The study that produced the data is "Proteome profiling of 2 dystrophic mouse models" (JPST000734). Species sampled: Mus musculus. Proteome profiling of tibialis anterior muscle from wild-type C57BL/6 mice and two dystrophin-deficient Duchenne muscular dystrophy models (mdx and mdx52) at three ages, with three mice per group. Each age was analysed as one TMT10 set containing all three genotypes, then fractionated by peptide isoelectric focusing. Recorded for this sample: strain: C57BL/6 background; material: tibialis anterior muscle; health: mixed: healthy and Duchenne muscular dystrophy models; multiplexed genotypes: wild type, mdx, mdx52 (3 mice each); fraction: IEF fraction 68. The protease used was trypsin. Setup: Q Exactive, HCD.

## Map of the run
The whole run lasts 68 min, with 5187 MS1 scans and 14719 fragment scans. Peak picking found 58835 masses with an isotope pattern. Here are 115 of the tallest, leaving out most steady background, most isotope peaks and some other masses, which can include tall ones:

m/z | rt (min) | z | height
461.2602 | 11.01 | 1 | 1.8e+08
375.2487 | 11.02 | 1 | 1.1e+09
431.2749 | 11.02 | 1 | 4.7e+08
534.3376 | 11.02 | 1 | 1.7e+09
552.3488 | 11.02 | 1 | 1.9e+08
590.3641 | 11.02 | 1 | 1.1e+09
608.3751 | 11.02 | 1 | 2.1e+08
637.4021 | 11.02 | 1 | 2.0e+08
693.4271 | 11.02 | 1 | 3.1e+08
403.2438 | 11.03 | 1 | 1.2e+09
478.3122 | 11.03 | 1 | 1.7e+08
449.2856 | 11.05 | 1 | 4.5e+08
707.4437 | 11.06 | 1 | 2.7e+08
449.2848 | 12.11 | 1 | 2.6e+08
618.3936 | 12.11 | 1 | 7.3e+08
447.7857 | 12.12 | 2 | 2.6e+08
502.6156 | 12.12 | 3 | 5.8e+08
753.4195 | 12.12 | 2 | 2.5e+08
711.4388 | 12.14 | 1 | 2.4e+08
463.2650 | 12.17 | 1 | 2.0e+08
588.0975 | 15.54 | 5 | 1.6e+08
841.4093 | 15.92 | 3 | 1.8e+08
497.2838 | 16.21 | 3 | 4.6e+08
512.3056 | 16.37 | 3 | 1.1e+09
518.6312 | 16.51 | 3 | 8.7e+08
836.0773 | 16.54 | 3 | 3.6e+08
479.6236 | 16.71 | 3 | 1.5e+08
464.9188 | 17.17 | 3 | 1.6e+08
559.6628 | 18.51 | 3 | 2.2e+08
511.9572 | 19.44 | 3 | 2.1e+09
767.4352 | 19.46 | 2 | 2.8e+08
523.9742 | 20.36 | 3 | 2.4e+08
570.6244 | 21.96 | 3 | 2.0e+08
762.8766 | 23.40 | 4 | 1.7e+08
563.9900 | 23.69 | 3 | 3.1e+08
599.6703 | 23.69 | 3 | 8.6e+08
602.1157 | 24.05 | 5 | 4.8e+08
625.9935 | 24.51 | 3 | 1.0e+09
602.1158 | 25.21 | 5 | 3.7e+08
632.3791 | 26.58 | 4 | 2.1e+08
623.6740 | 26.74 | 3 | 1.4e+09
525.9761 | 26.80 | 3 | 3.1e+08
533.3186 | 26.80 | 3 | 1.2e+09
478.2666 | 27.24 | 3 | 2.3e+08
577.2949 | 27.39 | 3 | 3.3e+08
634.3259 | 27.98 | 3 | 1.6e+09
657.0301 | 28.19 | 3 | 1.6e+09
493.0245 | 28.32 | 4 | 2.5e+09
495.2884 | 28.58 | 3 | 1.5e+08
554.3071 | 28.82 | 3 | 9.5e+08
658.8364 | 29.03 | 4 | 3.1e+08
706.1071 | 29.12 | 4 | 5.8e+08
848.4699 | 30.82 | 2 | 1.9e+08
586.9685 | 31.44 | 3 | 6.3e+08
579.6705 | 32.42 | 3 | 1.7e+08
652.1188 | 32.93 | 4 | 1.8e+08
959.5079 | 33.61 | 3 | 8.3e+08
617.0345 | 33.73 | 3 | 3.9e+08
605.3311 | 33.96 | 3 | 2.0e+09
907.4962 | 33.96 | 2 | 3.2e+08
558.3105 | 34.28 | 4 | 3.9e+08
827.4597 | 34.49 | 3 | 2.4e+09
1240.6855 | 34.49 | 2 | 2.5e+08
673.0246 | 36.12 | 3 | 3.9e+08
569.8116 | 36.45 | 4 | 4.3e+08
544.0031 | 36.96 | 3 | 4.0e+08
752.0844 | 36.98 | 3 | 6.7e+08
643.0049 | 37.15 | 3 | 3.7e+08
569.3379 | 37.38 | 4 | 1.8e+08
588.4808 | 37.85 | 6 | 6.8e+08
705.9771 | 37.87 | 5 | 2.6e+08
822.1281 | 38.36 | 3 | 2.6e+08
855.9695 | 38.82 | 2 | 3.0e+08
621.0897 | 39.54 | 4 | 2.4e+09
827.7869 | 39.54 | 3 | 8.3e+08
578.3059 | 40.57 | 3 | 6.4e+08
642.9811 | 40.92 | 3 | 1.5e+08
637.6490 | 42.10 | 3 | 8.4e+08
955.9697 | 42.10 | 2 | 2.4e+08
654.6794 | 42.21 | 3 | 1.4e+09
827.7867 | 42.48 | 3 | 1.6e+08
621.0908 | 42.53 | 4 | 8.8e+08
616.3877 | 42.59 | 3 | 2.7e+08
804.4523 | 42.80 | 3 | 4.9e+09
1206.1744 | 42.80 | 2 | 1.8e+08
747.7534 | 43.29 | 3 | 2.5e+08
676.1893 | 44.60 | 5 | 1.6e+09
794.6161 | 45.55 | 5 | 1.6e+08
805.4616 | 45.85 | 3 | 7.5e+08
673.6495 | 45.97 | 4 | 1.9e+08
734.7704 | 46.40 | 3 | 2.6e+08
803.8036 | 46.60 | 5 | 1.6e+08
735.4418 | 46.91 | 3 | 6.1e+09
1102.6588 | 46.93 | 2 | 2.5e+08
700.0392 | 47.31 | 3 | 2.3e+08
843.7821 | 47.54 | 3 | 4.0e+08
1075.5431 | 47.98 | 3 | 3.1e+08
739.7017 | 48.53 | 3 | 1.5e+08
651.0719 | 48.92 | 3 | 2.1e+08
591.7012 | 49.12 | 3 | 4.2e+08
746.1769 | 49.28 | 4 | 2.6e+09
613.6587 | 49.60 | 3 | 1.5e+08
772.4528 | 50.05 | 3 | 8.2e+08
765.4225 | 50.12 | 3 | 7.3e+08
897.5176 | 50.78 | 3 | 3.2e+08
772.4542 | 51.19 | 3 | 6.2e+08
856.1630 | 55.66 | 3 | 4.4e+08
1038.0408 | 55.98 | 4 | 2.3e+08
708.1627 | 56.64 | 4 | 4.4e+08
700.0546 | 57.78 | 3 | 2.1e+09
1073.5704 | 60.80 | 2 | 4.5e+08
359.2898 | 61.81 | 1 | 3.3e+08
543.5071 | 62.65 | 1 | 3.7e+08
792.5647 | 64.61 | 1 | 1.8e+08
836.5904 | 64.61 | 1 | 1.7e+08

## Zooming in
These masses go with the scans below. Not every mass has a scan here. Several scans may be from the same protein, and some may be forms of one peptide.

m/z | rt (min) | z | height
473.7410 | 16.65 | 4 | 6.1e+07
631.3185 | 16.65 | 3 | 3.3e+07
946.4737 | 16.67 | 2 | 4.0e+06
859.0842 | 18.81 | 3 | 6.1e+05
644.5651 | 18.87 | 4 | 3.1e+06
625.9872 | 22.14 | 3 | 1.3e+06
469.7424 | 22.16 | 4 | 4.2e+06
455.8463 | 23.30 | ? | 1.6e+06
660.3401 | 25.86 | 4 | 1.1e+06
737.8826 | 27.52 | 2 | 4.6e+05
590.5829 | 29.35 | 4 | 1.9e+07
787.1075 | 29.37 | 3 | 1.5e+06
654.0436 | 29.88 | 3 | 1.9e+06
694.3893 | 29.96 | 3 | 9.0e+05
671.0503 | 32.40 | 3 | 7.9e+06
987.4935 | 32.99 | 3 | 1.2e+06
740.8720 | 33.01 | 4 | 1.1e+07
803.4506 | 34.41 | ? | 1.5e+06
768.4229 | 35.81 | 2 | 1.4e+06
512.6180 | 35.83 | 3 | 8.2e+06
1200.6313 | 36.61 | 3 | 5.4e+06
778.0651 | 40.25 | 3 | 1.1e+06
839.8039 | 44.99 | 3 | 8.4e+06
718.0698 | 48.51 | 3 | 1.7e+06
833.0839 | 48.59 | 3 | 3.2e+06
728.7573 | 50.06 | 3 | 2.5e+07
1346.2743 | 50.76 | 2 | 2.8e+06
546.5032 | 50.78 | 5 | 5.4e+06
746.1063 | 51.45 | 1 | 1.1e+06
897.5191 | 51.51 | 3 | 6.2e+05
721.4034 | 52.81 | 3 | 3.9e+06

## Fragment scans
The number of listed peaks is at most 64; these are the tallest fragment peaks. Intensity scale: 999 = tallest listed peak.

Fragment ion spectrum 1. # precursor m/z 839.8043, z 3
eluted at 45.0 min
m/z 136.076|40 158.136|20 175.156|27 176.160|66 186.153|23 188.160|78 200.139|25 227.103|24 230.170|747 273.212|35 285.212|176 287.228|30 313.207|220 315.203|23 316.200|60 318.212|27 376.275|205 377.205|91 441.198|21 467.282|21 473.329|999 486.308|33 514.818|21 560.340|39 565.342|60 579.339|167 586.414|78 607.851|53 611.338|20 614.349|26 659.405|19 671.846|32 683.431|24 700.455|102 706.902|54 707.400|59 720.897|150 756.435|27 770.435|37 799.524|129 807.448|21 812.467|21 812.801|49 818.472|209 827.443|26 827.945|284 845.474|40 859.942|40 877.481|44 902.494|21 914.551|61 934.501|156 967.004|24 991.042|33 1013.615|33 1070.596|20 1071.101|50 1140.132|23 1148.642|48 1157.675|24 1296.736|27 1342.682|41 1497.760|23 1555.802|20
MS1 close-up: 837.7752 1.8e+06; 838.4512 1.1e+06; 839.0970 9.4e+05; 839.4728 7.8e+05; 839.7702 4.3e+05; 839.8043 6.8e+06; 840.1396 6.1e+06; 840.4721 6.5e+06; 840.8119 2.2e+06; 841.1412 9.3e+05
Top hit: (+229.16)-M(+15.99)PGFK(+229.16)GEGPEVDVNLPK(+229.16) (confidence 99%)
Annotated peaks:
473.329	y2
230.170	whole tag
818.472	precursor-CH4SO^3
376.275	y1
799.524	y5
700.455	y4
377.205	b1
586.414	y3
914.551	y6
1071.101	y16^2
859.942	b12^2
845.474	internal PGFK(+229.16)GE
1013.615	y7
1296.736	y10
614.349	b4-CH4SO
683.431	y4-NH3
1157.675	b7-CH4SO
441.198	internal PEVD
467.282	b3-CH4SO
611.338	b7^2
659.405	internal PGFK(+229.16)

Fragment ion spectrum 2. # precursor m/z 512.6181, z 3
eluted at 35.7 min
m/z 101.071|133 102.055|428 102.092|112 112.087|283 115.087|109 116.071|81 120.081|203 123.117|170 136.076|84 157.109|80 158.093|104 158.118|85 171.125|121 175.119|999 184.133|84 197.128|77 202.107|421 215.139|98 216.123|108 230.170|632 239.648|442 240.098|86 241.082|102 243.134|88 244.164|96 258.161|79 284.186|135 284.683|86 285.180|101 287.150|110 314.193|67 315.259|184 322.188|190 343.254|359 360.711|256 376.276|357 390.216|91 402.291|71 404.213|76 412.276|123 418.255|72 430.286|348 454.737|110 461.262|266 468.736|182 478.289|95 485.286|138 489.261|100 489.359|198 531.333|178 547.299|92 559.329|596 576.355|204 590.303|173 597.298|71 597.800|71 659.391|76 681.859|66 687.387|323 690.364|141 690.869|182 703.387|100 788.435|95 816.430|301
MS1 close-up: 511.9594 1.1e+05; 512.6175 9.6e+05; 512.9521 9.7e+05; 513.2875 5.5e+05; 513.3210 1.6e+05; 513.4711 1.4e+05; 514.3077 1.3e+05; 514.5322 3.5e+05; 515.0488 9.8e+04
Top hit: (+229.16)-LSEQELEFRR (confidence 99%)
Annotated peaks:
175.119	y1
230.170	whole tag
559.329	b3
239.648	y3^2
102.055	immonium E
343.254	b1
430.286	b2
687.387	b4
816.430	b5
112.087	immonium R-NH3
461.262	y3-NH3
360.711	y5^2
120.081	immonium F
315.259	a1
531.333	a3
590.303	y4-NH3
101.071	immonium Q
412.276	b2-H2O
158.093	y1-NH3
489.261	y7^2
703.387	y5-NH3
215.139	internal EL-CO
478.289	y3
788.435	a5
243.134	internal EL
157.109	y1-H2O
659.391	a4
597.800	y9^2 iso1
597.298	y9^2
402.291	a2
314.193	y2-NH3

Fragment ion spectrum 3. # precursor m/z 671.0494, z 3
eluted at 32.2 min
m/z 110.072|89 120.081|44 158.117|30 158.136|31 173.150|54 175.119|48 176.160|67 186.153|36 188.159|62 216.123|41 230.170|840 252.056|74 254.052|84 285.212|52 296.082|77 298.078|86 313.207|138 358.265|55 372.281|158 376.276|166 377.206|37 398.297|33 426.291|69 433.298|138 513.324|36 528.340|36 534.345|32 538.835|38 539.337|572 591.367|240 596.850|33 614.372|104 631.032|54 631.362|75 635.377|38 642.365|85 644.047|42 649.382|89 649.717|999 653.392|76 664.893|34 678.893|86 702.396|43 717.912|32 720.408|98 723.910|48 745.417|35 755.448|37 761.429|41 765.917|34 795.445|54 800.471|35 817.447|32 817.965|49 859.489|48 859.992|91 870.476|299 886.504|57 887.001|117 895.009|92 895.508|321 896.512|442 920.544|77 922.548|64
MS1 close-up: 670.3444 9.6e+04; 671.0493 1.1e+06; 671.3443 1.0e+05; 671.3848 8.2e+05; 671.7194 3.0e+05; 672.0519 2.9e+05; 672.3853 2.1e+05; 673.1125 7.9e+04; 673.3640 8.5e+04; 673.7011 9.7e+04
Top hit: (+229.16)-M(+15.99)ISEIDK(+229.16)EGTGK(+229.16) (confidence 99%)
Annotated peaks:
649.717	precursor-CH4SO^3
230.170	whole tag
539.337	y6^2
870.476	b6-CH4SO
591.367	y4
376.276	y1
433.298	y2
720.408	y5
642.365	b4-CH4SO
653.392	y8^2
426.291	b2-CH4SO
358.265	y1-H2O
817.965	y11^2
702.396	y5-H2O
761.429	y10^2
755.448	b5-CH4SO
377.206	b1
513.324	b3-CH4SO
596.850	y7^2
717.912	y9^2
534.345	y3

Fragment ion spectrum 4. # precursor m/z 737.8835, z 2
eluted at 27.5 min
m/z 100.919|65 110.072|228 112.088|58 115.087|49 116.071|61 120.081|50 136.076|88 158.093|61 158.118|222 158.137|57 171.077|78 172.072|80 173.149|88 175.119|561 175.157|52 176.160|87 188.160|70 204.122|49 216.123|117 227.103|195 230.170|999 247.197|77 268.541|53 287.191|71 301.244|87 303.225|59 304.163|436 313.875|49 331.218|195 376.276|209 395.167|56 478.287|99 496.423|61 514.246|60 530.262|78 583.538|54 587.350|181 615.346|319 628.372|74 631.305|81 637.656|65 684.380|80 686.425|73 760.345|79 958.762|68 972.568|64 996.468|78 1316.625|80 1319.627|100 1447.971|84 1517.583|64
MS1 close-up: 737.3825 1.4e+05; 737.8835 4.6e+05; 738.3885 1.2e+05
Top hit: (+229.16)-TFHVETPEER at M+1 (confidence 99%)
Annotated peaks:
230.170	whole tag
175.119	y1
304.163	y2
615.346	b3
110.072	immonium H
331.218	b1
587.350	a3
478.287	b2
631.305	y5
760.345	y6
530.262	y4
996.468	y8
158.093	y1-NH3
303.225	a1
112.088	immonium R-NH3
120.081	immonium F

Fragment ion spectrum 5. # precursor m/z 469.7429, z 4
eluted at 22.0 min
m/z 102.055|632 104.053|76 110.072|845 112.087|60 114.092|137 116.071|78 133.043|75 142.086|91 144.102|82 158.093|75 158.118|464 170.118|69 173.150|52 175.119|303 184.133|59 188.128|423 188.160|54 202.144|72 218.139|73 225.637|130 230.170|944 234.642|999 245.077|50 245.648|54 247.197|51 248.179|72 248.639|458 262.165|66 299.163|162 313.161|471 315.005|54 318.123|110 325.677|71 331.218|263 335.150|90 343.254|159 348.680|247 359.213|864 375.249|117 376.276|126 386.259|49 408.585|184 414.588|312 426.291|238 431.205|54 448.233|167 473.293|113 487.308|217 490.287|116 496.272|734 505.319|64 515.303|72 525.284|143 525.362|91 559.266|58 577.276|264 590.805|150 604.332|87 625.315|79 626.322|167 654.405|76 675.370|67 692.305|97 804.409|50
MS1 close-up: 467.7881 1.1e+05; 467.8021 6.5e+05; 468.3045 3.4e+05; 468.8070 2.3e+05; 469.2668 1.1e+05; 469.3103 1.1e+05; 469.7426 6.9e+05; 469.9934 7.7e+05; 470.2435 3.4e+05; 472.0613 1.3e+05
Top hit: (+229.16)-EHEAMK(+229.16)DELC(+57.02)R (confidence 99%)
Annotated peaks:
230.170	whole tag
359.213	b1
110.072	immonium H
496.272	b2
102.055	immonium E
313.161	b3^2
248.639	b2^2
175.119	y1
577.276	y4
331.218	a1
348.680	b4^2
626.322	y8^2
448.233	y3
590.805	y7^2
525.284	y6^2
473.293	internal K(+229.16)D
318.123	y2-NH3
692.305	y5
335.150	y2
604.332	internal MK(+229.16)D
625.315	b3
104.053	immonium M
133.043	immonium C(cam)
158.093	y1-NH3
675.370	internal AMK(+229.16)D
112.087	immonium R-NH3
559.266	y4-H2O
431.205	y3-NH3
245.077	internal DE

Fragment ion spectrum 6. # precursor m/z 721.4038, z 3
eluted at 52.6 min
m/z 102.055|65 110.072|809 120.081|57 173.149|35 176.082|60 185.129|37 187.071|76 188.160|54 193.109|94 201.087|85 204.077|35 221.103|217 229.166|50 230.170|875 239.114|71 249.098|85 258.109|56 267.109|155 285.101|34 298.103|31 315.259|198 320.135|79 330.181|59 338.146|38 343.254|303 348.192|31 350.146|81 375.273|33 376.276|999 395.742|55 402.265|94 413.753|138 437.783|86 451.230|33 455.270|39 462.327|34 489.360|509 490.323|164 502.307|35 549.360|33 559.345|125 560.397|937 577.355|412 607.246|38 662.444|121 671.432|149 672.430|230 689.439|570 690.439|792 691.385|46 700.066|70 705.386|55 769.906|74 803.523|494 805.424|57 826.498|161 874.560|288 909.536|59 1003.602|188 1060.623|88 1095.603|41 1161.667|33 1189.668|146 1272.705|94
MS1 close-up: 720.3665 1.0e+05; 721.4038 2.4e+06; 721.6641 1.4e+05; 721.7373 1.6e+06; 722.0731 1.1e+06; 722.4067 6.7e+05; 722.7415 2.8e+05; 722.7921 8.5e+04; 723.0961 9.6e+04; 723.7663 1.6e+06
Top hit: (+229.16)-IFSIIAEGEM(+15.99)HEAIK(+229.16) (confidence 99%)
Annotated peaks:
376.276	y1
560.397	y3
230.170	whole tag
110.072	immonium H
690.439	b4
689.439	y4
489.360	y2
803.523	b5
577.355	b3
343.254	b1
874.560	b6
672.430	b4-H2O
315.259	a1
1003.602	b7
490.323	b2
826.498	y5
267.109	internal HE
671.432	y4-H2O
1189.668	b9
413.753	y5^2
559.345	b3-H2O
662.444	a4
1272.705	b10-CH4SO
1060.623	b8
201.087	internal AE
249.098	internal HE-H2O
320.135	internal HEA-H2O
187.071	internal EG
239.114	internal HE-CO
700.066	precursor-CH4SO^3
102.055	immonium E
330.181	internal FSI-H2O
909.536	y6-CH4SO
120.081	immonium F
258.109	internal AEG
1095.603	y8-CH4SO
338.146	internal HEA
185.129	internal IA
462.327	a2
285.101	internal M(+15.99)H
1161.667	a9
451.230	internal HEAI
549.360	a3
348.192	internal FSI

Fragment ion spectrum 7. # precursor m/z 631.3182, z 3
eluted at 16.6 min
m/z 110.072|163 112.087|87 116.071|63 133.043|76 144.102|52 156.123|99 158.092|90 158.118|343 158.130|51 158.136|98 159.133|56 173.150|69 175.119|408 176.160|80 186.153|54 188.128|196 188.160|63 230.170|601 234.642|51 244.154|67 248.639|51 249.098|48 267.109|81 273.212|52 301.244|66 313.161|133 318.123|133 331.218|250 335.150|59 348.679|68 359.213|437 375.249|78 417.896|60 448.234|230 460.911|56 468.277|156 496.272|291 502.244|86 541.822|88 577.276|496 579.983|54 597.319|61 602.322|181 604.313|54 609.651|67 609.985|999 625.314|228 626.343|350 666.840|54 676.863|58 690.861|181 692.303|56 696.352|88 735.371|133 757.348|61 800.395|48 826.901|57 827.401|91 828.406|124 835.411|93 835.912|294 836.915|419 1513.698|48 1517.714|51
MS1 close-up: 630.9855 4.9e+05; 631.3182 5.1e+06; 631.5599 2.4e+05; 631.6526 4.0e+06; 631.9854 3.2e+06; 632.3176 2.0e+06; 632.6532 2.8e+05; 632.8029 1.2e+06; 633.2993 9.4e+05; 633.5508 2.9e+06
Relative to scan 5, the neutral mass is about 15.99 Da heavier. The peaks in common include that scan's b3, b3^2, b4^2, y1, y2, y3, y4 and y5.
Top hit: (+229.16)-EHEAM(+15.99)K(+229.16)DELC(+57.02)R (confidence 99%)
Annotated peaks:
609.985	precursor-CH4SO^3
230.170	whole tag
577.276	y4
359.213	b1
175.119	y1
496.272	b2
331.218	a1
448.234	y3
625.314	b3
110.072	immonium H
468.277	a2
313.161	b3^2
318.123	y2-NH3
158.092	y1-NH3
696.352	b4
112.087	immonium R-NH3
133.043	immonium C(cam)
348.679	b4^2
597.319	a3
335.150	y2
692.303	y5
248.639	b2^2

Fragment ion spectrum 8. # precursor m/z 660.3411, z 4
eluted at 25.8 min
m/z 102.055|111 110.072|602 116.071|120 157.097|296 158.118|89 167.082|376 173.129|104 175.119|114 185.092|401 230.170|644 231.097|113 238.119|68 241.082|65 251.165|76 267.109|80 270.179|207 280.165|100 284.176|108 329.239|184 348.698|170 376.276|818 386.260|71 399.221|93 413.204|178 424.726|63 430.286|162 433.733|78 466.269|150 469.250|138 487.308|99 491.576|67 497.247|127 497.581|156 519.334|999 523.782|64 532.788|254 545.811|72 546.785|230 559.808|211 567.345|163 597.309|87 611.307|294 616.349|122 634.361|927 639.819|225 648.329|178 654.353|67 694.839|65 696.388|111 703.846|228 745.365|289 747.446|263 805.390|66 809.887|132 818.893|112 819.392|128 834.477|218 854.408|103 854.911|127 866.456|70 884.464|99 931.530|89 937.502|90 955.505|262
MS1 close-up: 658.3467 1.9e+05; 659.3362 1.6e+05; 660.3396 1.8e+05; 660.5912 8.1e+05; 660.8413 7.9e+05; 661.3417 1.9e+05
Top hit: (+229.16)-VTHETSAHEGQTEAPSIDE(+14.02)K(+229.16) (confidence 90%)
Annotated peaks:
519.334	y2
634.361	y3
376.276	y1
230.170	whole tag
110.072	immonium H
185.092	internal PS
167.082	internal PS-H2O
157.097	internal PS-CO
611.307	b9^2
745.365	b12-H2O^2
747.446	y4
955.505	b7
546.785	b8^2
703.846	b11^2
639.819	b10^2
834.477	y5
329.239	b1
413.204	internal PSID
648.329	y16^3
348.698	b4^2
567.345	b3
430.286	b2
466.269	y6^2
469.250	b7-H2O^2
809.887	b13-H2O^2
819.392	b13^2 iso1
854.911	b14^2 iso1
616.349	y3-H2O
231.097	internal ET
818.893	b13^2
102.055	immonium E
696.388	b4
284.176	b3^2
854.408	b14^2
884.464	b6
399.221	b5^2
937.502	b7-H2O
931.530	y6
267.109	internal HE
433.733	b6-H2O^2
251.165	y2-H2O^2
866.456	b6-H2O
694.839	b11-H2O^2

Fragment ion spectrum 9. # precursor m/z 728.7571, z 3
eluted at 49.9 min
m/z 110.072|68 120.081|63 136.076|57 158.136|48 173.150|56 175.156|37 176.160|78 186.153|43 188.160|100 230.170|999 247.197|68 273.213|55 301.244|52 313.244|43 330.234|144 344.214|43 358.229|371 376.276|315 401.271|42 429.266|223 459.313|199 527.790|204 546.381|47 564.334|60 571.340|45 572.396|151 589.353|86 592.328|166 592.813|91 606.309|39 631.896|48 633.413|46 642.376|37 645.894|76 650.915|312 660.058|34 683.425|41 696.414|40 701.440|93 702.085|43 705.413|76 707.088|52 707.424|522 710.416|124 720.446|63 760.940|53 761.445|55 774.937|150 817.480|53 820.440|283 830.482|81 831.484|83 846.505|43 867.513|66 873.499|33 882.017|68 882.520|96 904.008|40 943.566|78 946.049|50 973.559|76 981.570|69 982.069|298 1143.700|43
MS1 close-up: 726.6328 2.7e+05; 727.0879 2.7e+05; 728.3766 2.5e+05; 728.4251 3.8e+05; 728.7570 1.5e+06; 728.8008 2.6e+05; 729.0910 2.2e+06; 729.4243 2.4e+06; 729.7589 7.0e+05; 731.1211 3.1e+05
Top hit: (+229.16)-QAYIDK(+229.16)LEELM(+15.99)K(+229.16) (confidence 99%)
Annotated peaks:
230.170	whole tag
707.424	precursor-CH4SO^3
358.229	b1
376.276	y1
820.440	b5
429.266	b2
459.313	y2-CH4SO
592.328	b3
572.396	y3-CH4SO
774.937	b9^2
330.234	a1
710.416	b8^2
701.440	y4-CH4SO
589.353	b6^2
831.484	b10^2
830.482	y5-CH4SO
943.566	y6-CH4SO
645.894	b7^2
705.413	b4
564.334	a3
136.076	immonium Y
401.271	a2

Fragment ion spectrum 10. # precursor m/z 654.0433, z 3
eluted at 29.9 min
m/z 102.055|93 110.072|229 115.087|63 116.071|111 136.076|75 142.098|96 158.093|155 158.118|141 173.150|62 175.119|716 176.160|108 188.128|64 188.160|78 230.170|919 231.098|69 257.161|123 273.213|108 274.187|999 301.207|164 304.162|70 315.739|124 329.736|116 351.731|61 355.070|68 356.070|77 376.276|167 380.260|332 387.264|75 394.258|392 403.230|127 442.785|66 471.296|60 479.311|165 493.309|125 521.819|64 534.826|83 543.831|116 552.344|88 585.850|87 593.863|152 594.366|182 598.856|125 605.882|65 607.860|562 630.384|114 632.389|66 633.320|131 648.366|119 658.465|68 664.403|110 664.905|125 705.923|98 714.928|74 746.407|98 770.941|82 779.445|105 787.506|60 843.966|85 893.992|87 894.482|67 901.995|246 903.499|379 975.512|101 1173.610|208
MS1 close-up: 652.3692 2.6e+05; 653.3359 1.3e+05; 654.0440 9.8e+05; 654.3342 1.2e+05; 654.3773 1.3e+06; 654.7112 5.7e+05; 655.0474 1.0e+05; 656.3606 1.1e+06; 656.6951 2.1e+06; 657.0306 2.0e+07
Top hit: (+229.16)-AK(+229.16)EPTTQITEEVR (confidence 99%)
Annotated peaks:
274.187	y2
230.170	whole tag
175.119	y1
607.860	b7^2
394.258	b3^2
1173.610	y10
301.207	b1
158.093	y1-NH3
633.320	y5
403.230	y3
493.309	b5^2
598.856	b7-H2O^2
664.905	b8^2 iso1
257.161	y2-NH3
648.366	precursor-NH3^3
543.831	b6^2
329.736	b2^2
664.403	b8^2
273.213	a1
779.445	b10^2
975.512	y8
746.407	y6
705.923	b9-H2O^2
102.055	immonium E
843.966	b11^2
534.826	b6-H2O^2
770.941	b10-NH3^2
714.928	b9^2
231.098	internal TE
658.465	b2
442.785	b4^2
787.506	b3

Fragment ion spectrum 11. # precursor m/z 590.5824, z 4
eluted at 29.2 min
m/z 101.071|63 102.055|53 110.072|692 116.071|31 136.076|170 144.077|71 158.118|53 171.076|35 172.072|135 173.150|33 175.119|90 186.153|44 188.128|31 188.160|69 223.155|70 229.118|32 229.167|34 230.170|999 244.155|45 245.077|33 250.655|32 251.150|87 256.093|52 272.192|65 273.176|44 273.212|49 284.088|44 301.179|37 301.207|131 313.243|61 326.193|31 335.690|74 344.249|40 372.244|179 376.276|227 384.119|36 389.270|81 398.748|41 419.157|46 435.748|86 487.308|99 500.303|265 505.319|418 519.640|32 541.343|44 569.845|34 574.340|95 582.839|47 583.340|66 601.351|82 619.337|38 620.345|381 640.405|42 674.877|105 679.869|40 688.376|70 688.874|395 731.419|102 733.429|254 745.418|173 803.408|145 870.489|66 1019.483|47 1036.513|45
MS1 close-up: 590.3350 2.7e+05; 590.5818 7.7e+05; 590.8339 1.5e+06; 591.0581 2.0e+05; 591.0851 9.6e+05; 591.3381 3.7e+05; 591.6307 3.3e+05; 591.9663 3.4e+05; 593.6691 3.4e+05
Top hit: (+229.16)-AAQTSDSEK(+229.16)IHLDEK(+229.16) (confidence 99%)
Annotated peaks:
230.170	whole tag
110.072	immonium H
505.319	y2
688.874	b9^2
620.345	y3
500.303	b3
733.429	y4
376.276	y1
372.244	b2
745.418	b10^2
803.408	b6
301.207	b1
487.308	y2-H2O
574.340	internal SEK(+229.16)
251.150	internal IH
435.748	y5^2
601.351	b4
688.376	b5
223.155	internal IH-CO
583.340	b4-H2O
870.489	y5
101.071	immonium Q
102.055	immonium E
273.212	a1
1019.483	b8
244.155	y2-H2O^2
679.869	b9-H2O^2
344.249	a2
245.077	internal DE
519.640	y9^3
229.118	internal LD

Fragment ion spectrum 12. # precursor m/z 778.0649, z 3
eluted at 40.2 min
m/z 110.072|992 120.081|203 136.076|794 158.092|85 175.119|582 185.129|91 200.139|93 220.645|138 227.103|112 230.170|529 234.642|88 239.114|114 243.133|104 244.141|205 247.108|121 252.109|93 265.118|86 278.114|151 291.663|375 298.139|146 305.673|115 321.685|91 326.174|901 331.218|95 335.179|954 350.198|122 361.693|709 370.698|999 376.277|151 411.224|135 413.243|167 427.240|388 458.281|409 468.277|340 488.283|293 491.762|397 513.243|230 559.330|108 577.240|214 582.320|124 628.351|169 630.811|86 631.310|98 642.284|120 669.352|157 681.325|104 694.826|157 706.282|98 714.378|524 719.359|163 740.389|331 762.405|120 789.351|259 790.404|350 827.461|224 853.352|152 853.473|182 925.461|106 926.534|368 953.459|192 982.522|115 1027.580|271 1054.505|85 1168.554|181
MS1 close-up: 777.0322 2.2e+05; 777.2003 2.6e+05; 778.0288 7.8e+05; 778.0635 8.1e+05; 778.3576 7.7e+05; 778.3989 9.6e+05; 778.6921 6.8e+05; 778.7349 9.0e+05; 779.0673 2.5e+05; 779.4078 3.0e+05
Top hit: (+229.16)-K(+100.02)TC(+57.02)AYTNHTVLPEALER (confidence 90%)
Annotated peaks:
110.072	immonium H
136.076	immonium Y
175.119	y1
230.170	whole tag
714.378	y6
458.281	b1
926.534	y8
790.404	b4
488.283	y4
1027.580	y9
827.461	y7
953.459	b5
1168.554	b7
719.359	b3
694.826	b9-H2O^2
298.139	internal PEA
411.224	internal LPEA
762.405	a4
559.330	b2
925.461	a5
158.092	y1-NH3
1054.505	b6

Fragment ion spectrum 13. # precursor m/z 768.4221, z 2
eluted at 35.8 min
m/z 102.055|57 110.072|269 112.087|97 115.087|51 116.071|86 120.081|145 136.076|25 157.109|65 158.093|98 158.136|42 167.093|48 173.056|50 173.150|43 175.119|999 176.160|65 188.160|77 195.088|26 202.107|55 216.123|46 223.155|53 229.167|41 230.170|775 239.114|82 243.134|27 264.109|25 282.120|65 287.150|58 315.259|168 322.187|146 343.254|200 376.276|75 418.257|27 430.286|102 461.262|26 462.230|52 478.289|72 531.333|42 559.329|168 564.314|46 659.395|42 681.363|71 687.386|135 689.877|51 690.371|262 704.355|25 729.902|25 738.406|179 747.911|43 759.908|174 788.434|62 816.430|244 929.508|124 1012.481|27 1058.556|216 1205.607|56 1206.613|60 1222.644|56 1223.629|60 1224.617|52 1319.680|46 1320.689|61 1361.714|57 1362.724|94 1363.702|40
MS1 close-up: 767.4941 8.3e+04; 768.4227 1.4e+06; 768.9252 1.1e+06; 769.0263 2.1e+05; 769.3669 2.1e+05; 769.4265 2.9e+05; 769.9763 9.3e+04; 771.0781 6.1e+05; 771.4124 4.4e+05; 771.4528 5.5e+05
The same neutral mass as scan 2, at another charge and at about the same time. Recurring here: scan 2's b1, b2, b3, b4, b5, y1 and y3.
Top hit: (+229.16)-LSEQELEFRR (confidence 99%)
Annotated peaks:
175.119	y1
230.170	whole tag
816.430	b5
1058.556	b7
343.254	b1
759.908	precursor-NH3^2
315.259	a1
559.329	b3
120.081	immonium F
687.386	b4
929.508	b6
430.286	b2
158.093	y1-NH3
112.087	immonium R-NH3
1362.724	b9 iso1
478.289	y3
681.363	b9^2
157.109	y1-H2O
788.434	a5
1361.714	b9
102.055	immonium E
531.333	a3
659.395	a4
243.134	internal EL
461.262	y3-NH3

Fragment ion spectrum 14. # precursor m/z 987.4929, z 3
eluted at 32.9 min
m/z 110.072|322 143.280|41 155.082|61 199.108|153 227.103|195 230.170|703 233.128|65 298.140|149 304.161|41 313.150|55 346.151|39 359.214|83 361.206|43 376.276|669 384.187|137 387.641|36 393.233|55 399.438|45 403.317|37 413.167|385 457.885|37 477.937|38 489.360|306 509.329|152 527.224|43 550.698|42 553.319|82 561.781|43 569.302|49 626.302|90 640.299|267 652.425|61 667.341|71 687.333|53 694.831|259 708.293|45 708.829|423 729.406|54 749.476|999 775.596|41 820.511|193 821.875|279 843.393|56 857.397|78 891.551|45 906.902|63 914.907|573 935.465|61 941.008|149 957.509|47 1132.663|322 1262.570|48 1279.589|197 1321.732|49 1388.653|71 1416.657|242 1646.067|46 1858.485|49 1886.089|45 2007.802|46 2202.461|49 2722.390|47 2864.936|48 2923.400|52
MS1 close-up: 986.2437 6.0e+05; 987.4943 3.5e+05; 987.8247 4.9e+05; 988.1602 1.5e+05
Top hit: (+229.16)-YC(+57.02)RPESQEHPEADPGSAAPYLK(+229.16) (confidence 99%)
Annotated peaks:
749.476	y4
230.170	whole tag
376.276	y1
914.907	b13^2
708.829	b9^2
413.167	internal PEAD
110.072	immonium H
1132.663	y9
489.360	y2
821.875	b11^2
640.299	b8^2
1416.657	b9
1279.589	b8
227.103	internal PE
820.511	y5
199.108	internal PE-CO
298.140	internal PEA
384.187	internal PGSAA
857.397	b12^2
1388.653	a9
935.465	b5
155.082	internal PG
652.425	y3
393.233	b1
313.150	internal PGSA
1262.570	b8-NH3
708.293	internal PESQEH
891.551	y6

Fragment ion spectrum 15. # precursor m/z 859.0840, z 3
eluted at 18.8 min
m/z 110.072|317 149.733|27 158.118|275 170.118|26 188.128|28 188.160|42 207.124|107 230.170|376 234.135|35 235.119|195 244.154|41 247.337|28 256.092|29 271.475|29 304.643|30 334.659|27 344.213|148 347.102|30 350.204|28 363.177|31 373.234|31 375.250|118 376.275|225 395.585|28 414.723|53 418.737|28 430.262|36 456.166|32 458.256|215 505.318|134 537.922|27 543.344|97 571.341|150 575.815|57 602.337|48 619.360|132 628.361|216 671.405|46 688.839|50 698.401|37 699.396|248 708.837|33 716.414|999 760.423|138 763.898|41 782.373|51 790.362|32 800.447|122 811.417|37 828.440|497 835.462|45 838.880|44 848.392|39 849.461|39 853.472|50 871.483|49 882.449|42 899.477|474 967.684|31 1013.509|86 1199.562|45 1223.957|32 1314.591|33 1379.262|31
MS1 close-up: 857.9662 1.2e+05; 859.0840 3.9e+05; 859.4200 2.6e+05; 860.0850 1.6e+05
Top hit: (+229.16)-NNLGAEAPHQN(+0.98)GEC(+57.02)HPNEK(+229.16) (confidence 99%)
Annotated peaks:
716.414	y4
828.440	b6
899.477	b7
230.170	whole tag
110.072	immonium H
699.396	b5
376.275	y1
628.361	b4
458.256	b2
235.119	internal PH
571.341	b3
344.213	b1
505.318	y2
619.360	y3
800.447	a6
207.124	internal PH-CO
543.344	a3
1013.509	y6
688.839	b11^2
853.472	y5
871.483	a7
602.337	y3-NH3
671.405	a5
1199.562	y8
835.462	y5-H2O
838.880	y12^2
882.449	b7-NH3
244.154	y2-H2O^2
698.401	y4-H2O
811.417	b6-NH3
430.262	a2
1314.591	y9
708.837	b12-NH3^2
790.362	y11^2
363.177	internal PHQ
347.102	internal GEC(+57.02)

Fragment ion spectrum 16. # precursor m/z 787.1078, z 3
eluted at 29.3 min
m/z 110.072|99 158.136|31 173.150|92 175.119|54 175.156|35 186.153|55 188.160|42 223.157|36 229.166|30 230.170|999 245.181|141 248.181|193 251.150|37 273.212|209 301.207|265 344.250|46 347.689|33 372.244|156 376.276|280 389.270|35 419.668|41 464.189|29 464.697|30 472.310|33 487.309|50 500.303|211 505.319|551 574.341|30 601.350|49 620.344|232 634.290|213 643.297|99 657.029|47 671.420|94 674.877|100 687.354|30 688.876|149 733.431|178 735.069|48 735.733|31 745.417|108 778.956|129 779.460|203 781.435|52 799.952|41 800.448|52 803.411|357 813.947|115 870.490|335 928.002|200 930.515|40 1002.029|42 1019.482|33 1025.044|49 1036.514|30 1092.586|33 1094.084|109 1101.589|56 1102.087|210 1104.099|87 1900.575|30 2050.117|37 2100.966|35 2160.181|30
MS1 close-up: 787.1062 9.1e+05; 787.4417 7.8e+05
The same neutral mass as scan 11, in a different charge state and at about the same time. Shared peaks include scan 11's b8, b9^2, b10^2, y1, y2, y3, y4 and y5.
Top hit: (+229.16)-AAQTSDSEK(+229.16)IHLDEK(+229.16) (confidence 99%)
Annotated peaks:
230.170	whole tag
505.319	y2
803.411	b6
870.490	y5
376.276	y1
301.207	b1
620.344	y3
500.303	b3
273.212	a1
779.460	y9^2 iso1
928.002	b13^2
733.431	y4
372.244	b2
688.876	b9^2
778.956	y9^2
813.947	b11^2
745.417	b10^2
110.072	immonium H
781.435	precursor-NH3^3
487.309	y2-H2O
601.350	b4
344.250	a2
930.515	y12^2
251.150	internal IH
223.157	internal IH-CO
1019.482	b8
472.310	a3
574.341	internal SEK(+229.16)

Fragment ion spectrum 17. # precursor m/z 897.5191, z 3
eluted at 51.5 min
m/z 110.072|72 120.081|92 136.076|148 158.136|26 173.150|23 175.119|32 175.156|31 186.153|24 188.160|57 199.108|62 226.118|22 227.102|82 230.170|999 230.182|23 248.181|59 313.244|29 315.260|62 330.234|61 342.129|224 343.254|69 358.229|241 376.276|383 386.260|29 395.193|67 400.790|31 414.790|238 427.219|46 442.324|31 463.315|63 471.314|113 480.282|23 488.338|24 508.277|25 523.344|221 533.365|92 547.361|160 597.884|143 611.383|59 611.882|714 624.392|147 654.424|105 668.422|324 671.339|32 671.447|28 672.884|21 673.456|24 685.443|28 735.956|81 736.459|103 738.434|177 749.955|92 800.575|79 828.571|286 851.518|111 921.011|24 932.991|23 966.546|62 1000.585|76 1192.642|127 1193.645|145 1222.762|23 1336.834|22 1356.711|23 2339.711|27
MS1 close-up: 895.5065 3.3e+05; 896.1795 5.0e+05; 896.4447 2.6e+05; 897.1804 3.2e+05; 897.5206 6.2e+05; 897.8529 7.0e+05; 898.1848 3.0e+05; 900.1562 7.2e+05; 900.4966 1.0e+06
Top hit: (+229.16)-QLK(+229.16)PPAELYPEDINTFK(+229.16) (confidence 99%)
Annotated peaks:
230.170	whole tag
611.882	b7^2
376.276	y1
668.422	b8^2
828.571	b3
358.229	b1
414.790	b3^2
342.129	internal PED
523.344	y2
738.434	y4
547.361	b6^2
136.076	immonium Y
624.392	y3
1193.645	y8 iso1
1192.642	y8
471.314	b2
851.518	y5
749.955	b9^2
120.081	immonium F
227.102	internal PE
800.575	a3
395.193	internal PPAE
463.315	b4^2
199.108	internal PE-CO
966.546	y6
330.234	a1
671.339	internal PPAELY
508.277	internal PPAEL
1222.762	b7

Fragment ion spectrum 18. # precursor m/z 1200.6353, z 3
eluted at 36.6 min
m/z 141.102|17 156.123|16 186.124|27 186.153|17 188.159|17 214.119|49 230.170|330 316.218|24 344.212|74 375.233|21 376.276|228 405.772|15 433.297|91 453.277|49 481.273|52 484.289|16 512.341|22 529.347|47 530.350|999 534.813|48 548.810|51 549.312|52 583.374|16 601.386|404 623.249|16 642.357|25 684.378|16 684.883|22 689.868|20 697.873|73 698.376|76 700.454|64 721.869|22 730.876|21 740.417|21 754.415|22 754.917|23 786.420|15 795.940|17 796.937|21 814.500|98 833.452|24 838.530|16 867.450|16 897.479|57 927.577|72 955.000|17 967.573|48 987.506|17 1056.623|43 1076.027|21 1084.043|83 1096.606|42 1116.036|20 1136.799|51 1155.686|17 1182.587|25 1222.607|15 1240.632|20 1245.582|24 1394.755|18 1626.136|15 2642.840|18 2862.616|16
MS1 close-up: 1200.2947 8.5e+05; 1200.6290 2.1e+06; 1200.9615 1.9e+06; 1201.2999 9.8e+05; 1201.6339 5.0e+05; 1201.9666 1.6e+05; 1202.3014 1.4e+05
Top hit: (+229.16)-NHK(+229.16)EEM(+15.99)SQLTGQNSGDVNVEINVAPGK(+229.16) at M+1 (confidence 98%)
Annotated peaks:
530.350	y3
601.386	y4
230.170	whole tag
376.276	y1
814.500	y6
433.297	y2
344.212	b1
927.577	y7
700.454	y5
481.273	b2
549.312	b5^2 iso1
548.810	b5^2
214.119	internal VN
453.277	a2
967.573	b4
1056.623	y8
1096.606	b5
186.124	internal VN-CO
316.218	a1
512.341	y3-H2O
1116.036	b16^2
955.000	y17-H2O^2
1155.686	y9
583.374	y4-H2O
484.289	b4^2
838.530	b3
1222.607	b18^2
786.420	b9^2

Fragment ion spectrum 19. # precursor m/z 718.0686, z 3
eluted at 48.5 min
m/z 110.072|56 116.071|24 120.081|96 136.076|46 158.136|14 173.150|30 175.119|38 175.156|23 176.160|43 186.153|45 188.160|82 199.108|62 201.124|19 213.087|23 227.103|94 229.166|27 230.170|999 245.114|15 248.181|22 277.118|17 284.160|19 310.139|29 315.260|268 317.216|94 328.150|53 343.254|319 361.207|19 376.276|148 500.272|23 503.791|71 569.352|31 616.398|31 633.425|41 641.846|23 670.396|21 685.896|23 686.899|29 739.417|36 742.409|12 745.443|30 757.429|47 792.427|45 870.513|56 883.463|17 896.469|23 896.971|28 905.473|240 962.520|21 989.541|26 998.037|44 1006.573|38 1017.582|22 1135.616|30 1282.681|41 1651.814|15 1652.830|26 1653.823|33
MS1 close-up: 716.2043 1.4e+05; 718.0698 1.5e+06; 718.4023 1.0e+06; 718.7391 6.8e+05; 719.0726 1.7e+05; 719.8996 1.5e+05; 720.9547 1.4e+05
Top hit: (+229.16)-LPETSLFETE(+14.02)ETRK(+229.16) (confidence 70%); or (+229.16)-LPETSLFETEE(+14.02)TRK(+229.16) (confidence 20%)
Same sequence; the site is what is uncertain.
Annotated peaks (first sequence):
230.170	whole tag
343.254	b1
315.260	a1
905.473	y13^2
376.276	y1
120.081	immonium F
317.216	y3^2
227.103	internal PE
503.791	y6^2
199.108	internal PE-CO
870.513	b6
328.150	internal PET
757.429	b5
792.427	y11^2
633.425	y3
1282.681	y8
1006.573	y6
739.417	b5-H2O
616.398	y3-NH3
569.352	b3
1135.616	y7
745.443	y4-NH3
310.139	internal PET-H2O
896.971	y13-H2O^2 iso1
989.541	y6-NH3
896.469	y13-H2O^2
641.846	y8^2
1017.582	b7
670.396	b4
201.124	internal SL
277.118	internal FE
245.114	internal TE(+14.02)

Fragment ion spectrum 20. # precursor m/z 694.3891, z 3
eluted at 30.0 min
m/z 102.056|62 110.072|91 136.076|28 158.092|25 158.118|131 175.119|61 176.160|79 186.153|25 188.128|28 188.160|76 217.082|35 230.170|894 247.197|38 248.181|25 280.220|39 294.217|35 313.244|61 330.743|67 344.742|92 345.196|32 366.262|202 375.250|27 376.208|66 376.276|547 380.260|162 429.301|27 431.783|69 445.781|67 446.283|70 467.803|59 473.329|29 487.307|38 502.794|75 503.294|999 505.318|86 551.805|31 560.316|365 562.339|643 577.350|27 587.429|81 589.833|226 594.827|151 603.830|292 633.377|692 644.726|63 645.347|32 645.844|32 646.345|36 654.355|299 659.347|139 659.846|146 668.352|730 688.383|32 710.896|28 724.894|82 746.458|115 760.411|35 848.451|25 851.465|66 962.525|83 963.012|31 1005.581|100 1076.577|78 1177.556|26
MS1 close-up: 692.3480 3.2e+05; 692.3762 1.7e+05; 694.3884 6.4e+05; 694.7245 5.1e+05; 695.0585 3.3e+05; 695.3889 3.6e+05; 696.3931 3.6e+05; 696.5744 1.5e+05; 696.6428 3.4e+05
Top hit: (+229.16)-K(+229.16)TAMDNSEIAGEK(+229.16) (confidence 99%)
Annotated peaks:
503.294	b5^2
230.170	whole tag
668.352	b8^2
633.377	y4
562.339	y3
376.276	y1
560.316	b6^2
603.830	b7^2
380.260	b3^2
594.827	b7-H2O^2
659.846	b8-NH3^2
659.347	b8-H2O^2
746.458	y5
1005.581	b5
344.742	b2^2
505.318	y2
724.894	b9^2
587.429	b1
1076.577	y8
446.283	b4^2 iso1
445.781	b4^2
102.056	immonium E
487.307	y2-H2O
760.411	b10^2
294.217	b1^2
217.082	internal SE
688.383	precursor-H2O^3
551.805	b6-NH3^2

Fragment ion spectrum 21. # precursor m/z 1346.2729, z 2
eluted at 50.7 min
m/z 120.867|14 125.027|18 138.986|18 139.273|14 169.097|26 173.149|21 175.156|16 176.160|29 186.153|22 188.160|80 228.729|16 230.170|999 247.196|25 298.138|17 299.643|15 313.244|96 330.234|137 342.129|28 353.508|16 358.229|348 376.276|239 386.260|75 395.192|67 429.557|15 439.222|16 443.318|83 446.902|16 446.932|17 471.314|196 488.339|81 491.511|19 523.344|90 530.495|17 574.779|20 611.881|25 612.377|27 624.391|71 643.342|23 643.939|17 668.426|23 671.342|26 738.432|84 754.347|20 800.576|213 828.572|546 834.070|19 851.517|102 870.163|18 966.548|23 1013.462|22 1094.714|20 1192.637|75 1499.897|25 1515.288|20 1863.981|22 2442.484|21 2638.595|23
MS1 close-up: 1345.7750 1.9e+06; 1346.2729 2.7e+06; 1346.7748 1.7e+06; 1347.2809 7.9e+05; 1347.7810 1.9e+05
Top hit: (+229.16)-QLK(+229.16)PPAELYPEDINTFK(+229.16) at M+1 (confidence 99%)
Annotated peaks:
230.170	whole tag
828.572	b3
358.229	b1
376.276	y1
800.576	a3
471.314	b2
330.234	a1
851.517	y5
523.344	y2
738.432	y4
443.318	a2
1192.637	y8
624.391	y3
395.192	internal PPAE
342.129	internal PED
169.097	internal PA
671.342	internal PPAELY
668.426	b8^2
966.548	y6
298.138	internal PAE

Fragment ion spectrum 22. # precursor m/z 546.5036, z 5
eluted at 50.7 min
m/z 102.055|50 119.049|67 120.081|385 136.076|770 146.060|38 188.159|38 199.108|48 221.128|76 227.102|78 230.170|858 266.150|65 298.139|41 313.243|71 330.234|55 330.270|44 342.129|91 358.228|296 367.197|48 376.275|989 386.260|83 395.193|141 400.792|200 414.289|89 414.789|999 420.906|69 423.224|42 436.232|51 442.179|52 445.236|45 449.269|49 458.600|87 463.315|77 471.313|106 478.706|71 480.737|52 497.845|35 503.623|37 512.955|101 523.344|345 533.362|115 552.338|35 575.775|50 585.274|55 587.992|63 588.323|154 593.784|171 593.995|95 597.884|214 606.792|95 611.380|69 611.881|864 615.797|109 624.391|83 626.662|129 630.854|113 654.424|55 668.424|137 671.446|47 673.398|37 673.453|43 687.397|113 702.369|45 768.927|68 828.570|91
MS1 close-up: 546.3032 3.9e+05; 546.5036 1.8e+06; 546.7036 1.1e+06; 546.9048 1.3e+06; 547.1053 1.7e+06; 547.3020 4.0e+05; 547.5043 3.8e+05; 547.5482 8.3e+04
Compared with scan 17, this peptide measures about 37.95 Da heavier. Recurring here: that scan's b3, b3^2, b4^2, b7^2, b8^2, y1, y2 and y3.
Top hit: (+229.16)-QLK(+229.16)PPAELYPEDINTFK(+229.16), carrying a calcium ion in place of two protons (+37.947 Da) at an undetermined site (confidence 90%)
Annotated peaks:
414.789	b3^2
376.275	y1
611.881	b7^2
230.170	whole tag
136.076	immonium Y
120.081	immonium F
523.344	y2
358.228	b1
395.193	internal PPAE
668.424	b8^2
615.797	y8^2
471.313	b2
606.792	y8-H2O^2
828.570	b3
624.391	y3
463.315	b4^2
266.150	internal PPA
330.234	a1
102.055	immonium E
298.139	internal PAE

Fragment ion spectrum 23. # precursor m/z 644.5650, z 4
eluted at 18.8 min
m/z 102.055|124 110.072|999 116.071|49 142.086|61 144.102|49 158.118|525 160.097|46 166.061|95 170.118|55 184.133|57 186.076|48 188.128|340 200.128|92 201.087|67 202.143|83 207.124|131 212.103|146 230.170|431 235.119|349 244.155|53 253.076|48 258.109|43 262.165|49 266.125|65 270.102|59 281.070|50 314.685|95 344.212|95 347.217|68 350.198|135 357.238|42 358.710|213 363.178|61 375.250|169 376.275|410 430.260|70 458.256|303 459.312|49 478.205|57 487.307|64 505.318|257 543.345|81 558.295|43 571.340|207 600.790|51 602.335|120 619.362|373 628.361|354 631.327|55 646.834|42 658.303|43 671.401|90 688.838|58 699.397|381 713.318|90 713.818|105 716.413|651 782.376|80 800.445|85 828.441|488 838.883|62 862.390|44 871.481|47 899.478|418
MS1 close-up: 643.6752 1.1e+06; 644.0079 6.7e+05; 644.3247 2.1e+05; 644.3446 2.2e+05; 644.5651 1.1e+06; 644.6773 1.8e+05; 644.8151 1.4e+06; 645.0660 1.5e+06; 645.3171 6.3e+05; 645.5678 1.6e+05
The same neutral mass as scan 15, in a different charge state and at about the same time. Recurring here: scan 15's b6, b7, b11^2, y1, y2, y3, y4 and y12^2.
Top hit: (+229.16)-NNLGAEAPHQN(+0.98)GEC(+57.02)HPNEK(+229.16) (confidence 90%)
Annotated peaks:
110.072	immonium H
716.413	y4
828.441	b6
230.170	whole tag
899.478	b7
376.275	y1
699.397	b5
619.362	y3
628.361	b4
235.119	internal PH
458.256	b2
505.318	y2
358.710	y4^2
571.340	b3
212.103	internal PN
350.198	y4-NH3^2
207.124	internal PH-CO
102.055	immonium E
602.335	y3-NH3
713.818	y10-NH3^2 iso1
344.212	b1
671.401	a5
713.318	y10-NH3^2
800.445	a6
543.345	a3
430.260	a2
201.087	internal AE
266.125	internal HQ
487.307	y2-H2O
838.883	y12^2
363.178	internal PHQ
688.838	b11^2
478.205	internal PHQN(+0.98)
631.327	b10^2
244.155	y2-H2O^2
871.481	a7
258.109	internal GAE
558.295	b9-H2O^2

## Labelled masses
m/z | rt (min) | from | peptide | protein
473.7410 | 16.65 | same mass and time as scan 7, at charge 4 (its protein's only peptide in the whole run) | (+229.16)-EHEAM(+15.99)K(+229.16)DELC(+57.02)R | Mfap5 (rests on one peptide)
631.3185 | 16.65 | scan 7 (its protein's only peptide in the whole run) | (+229.16)-EHEAM(+15.99)K(+229.16)DELC(+57.02)R | Mfap5 (rests on one peptide)
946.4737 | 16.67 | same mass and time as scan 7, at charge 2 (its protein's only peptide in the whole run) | (+229.16)-EHEAM(+15.99)K(+229.16)DELC(+57.02)R | Mfap5 (rests on one peptide)
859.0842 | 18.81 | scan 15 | (+229.16)-NNLGAEAPHQN(+0.98)GEC(+57.02)HPNEK(+229.16) | Hsph1
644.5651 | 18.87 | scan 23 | (+229.16)-NNLGAEAPHQN(+0.98)GEC(+57.02)HPNEK(+229.16) | Hsph1
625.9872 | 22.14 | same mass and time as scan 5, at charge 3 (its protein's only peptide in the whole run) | (+229.16)-EHEAMK(+229.16)DELC(+57.02)R | Mfap5 (rests on one peptide)
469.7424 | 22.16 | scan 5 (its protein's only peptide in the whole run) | (+229.16)-EHEAMK(+229.16)DELC(+57.02)R | Mfap5 (rests on one peptide)
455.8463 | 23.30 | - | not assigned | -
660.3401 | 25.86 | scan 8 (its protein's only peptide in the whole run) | (+229.16)-VTHETSAHEGQTEAPSIDE(+14.02)K(+229.16) | Uchl3 (or a close relative) (rests on one peptide)
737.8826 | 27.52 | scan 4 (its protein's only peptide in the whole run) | (+229.16)-TFHVETPEER at M+1 | Akt1 (rests on one peptide)
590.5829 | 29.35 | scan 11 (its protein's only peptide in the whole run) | (+229.16)-AAQTSDSEK(+229.16)IHLDEK(+229.16) | Taldo1 (rests on one peptide)
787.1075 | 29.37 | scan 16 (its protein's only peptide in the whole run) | (+229.16)-AAQTSDSEK(+229.16)IHLDEK(+229.16) | Taldo1 (rests on one peptide)
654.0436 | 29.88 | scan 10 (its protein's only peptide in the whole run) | (+229.16)-AK(+229.16)EPTTQITEEVR | Itpr1 (rests on one peptide)
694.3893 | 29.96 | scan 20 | (+229.16)-K(+229.16)TAMDNSEIAGEK(+229.16) | Immt
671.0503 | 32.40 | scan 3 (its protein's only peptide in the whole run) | (+229.16)-M(+15.99)ISEIDK(+229.16)EGTGK(+229.16) | Cetn2 (rests on one peptide)
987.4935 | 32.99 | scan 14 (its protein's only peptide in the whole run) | (+229.16)-YC(+57.02)RPESQEHPEADPGSAAPYLK(+229.16) | Stat3 (rests on one peptide)
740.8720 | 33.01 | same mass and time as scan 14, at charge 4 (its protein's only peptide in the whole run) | (+229.16)-YC(+57.02)RPESQEHPEADPGSAAPYLK(+229.16) | Stat3 (rests on one peptide)
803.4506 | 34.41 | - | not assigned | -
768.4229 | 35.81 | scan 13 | (+229.16)-LSEQELEFRR | Immt
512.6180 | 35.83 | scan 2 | (+229.16)-LSEQELEFRR | Immt
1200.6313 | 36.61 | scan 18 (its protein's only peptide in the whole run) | (+229.16)-NHK(+229.16)EEM(+15.99)SQLTGQNSGDVNVEINVAPGK(+229.16) at M+1 | KRT9 of Homo sapiens (or a close relative), a contaminant (rests on one peptide)
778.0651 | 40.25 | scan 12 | (+229.16)-K(+100.02)TC(+57.02)AYTNHTVLPEALER | Pygm (or a close relative)
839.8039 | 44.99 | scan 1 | (+229.16)-M(+15.99)PGFK(+229.16)GEGPEVDVNLPK(+229.16) | Ahnak
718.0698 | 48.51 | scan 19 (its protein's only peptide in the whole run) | (+229.16)-LPETSLFETE(+14.02)ETRK(+229.16) (site uncertain) | Kars1 (rests on one peptide)
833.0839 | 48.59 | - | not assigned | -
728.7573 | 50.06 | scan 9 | (+229.16)-QAYIDK(+229.16)LEELM(+15.99)K(+229.16) | Hsph1
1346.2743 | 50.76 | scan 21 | (+229.16)-QLK(+229.16)PPAELYPEDINTFK(+229.16) at M+1 | Immt
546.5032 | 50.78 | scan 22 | (+229.16)-QLK(+229.16)PPAELYPEDINTFK(+229.16) plus a calcium ion in place of two protons (+37.947 Da), site not determined | Immt
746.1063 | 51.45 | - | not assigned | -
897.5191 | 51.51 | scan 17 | (+229.16)-QLK(+229.16)PPAELYPEDINTFK(+229.16) | Immt
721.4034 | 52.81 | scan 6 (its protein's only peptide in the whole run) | (+229.16)-IFSIIAEGEM(+15.99)HEAIK(+229.16) | Ipo5 (rests on one peptide)

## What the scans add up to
- Scans 2, 13, 17, 20, 21 and 22: 3 peptides of MICOS complex subunit Mic60 (Immt, Q8CAQ8). These scans cover residues 256-268, 516-525 and 672-688 of its 757 residues.
- Scans 9, 15 and 23: 2 peptides of Heat shock protein 105 kDa (Hsph1, Q61699). These scans cover residues 687-698 and 832-850 of its 858 residues.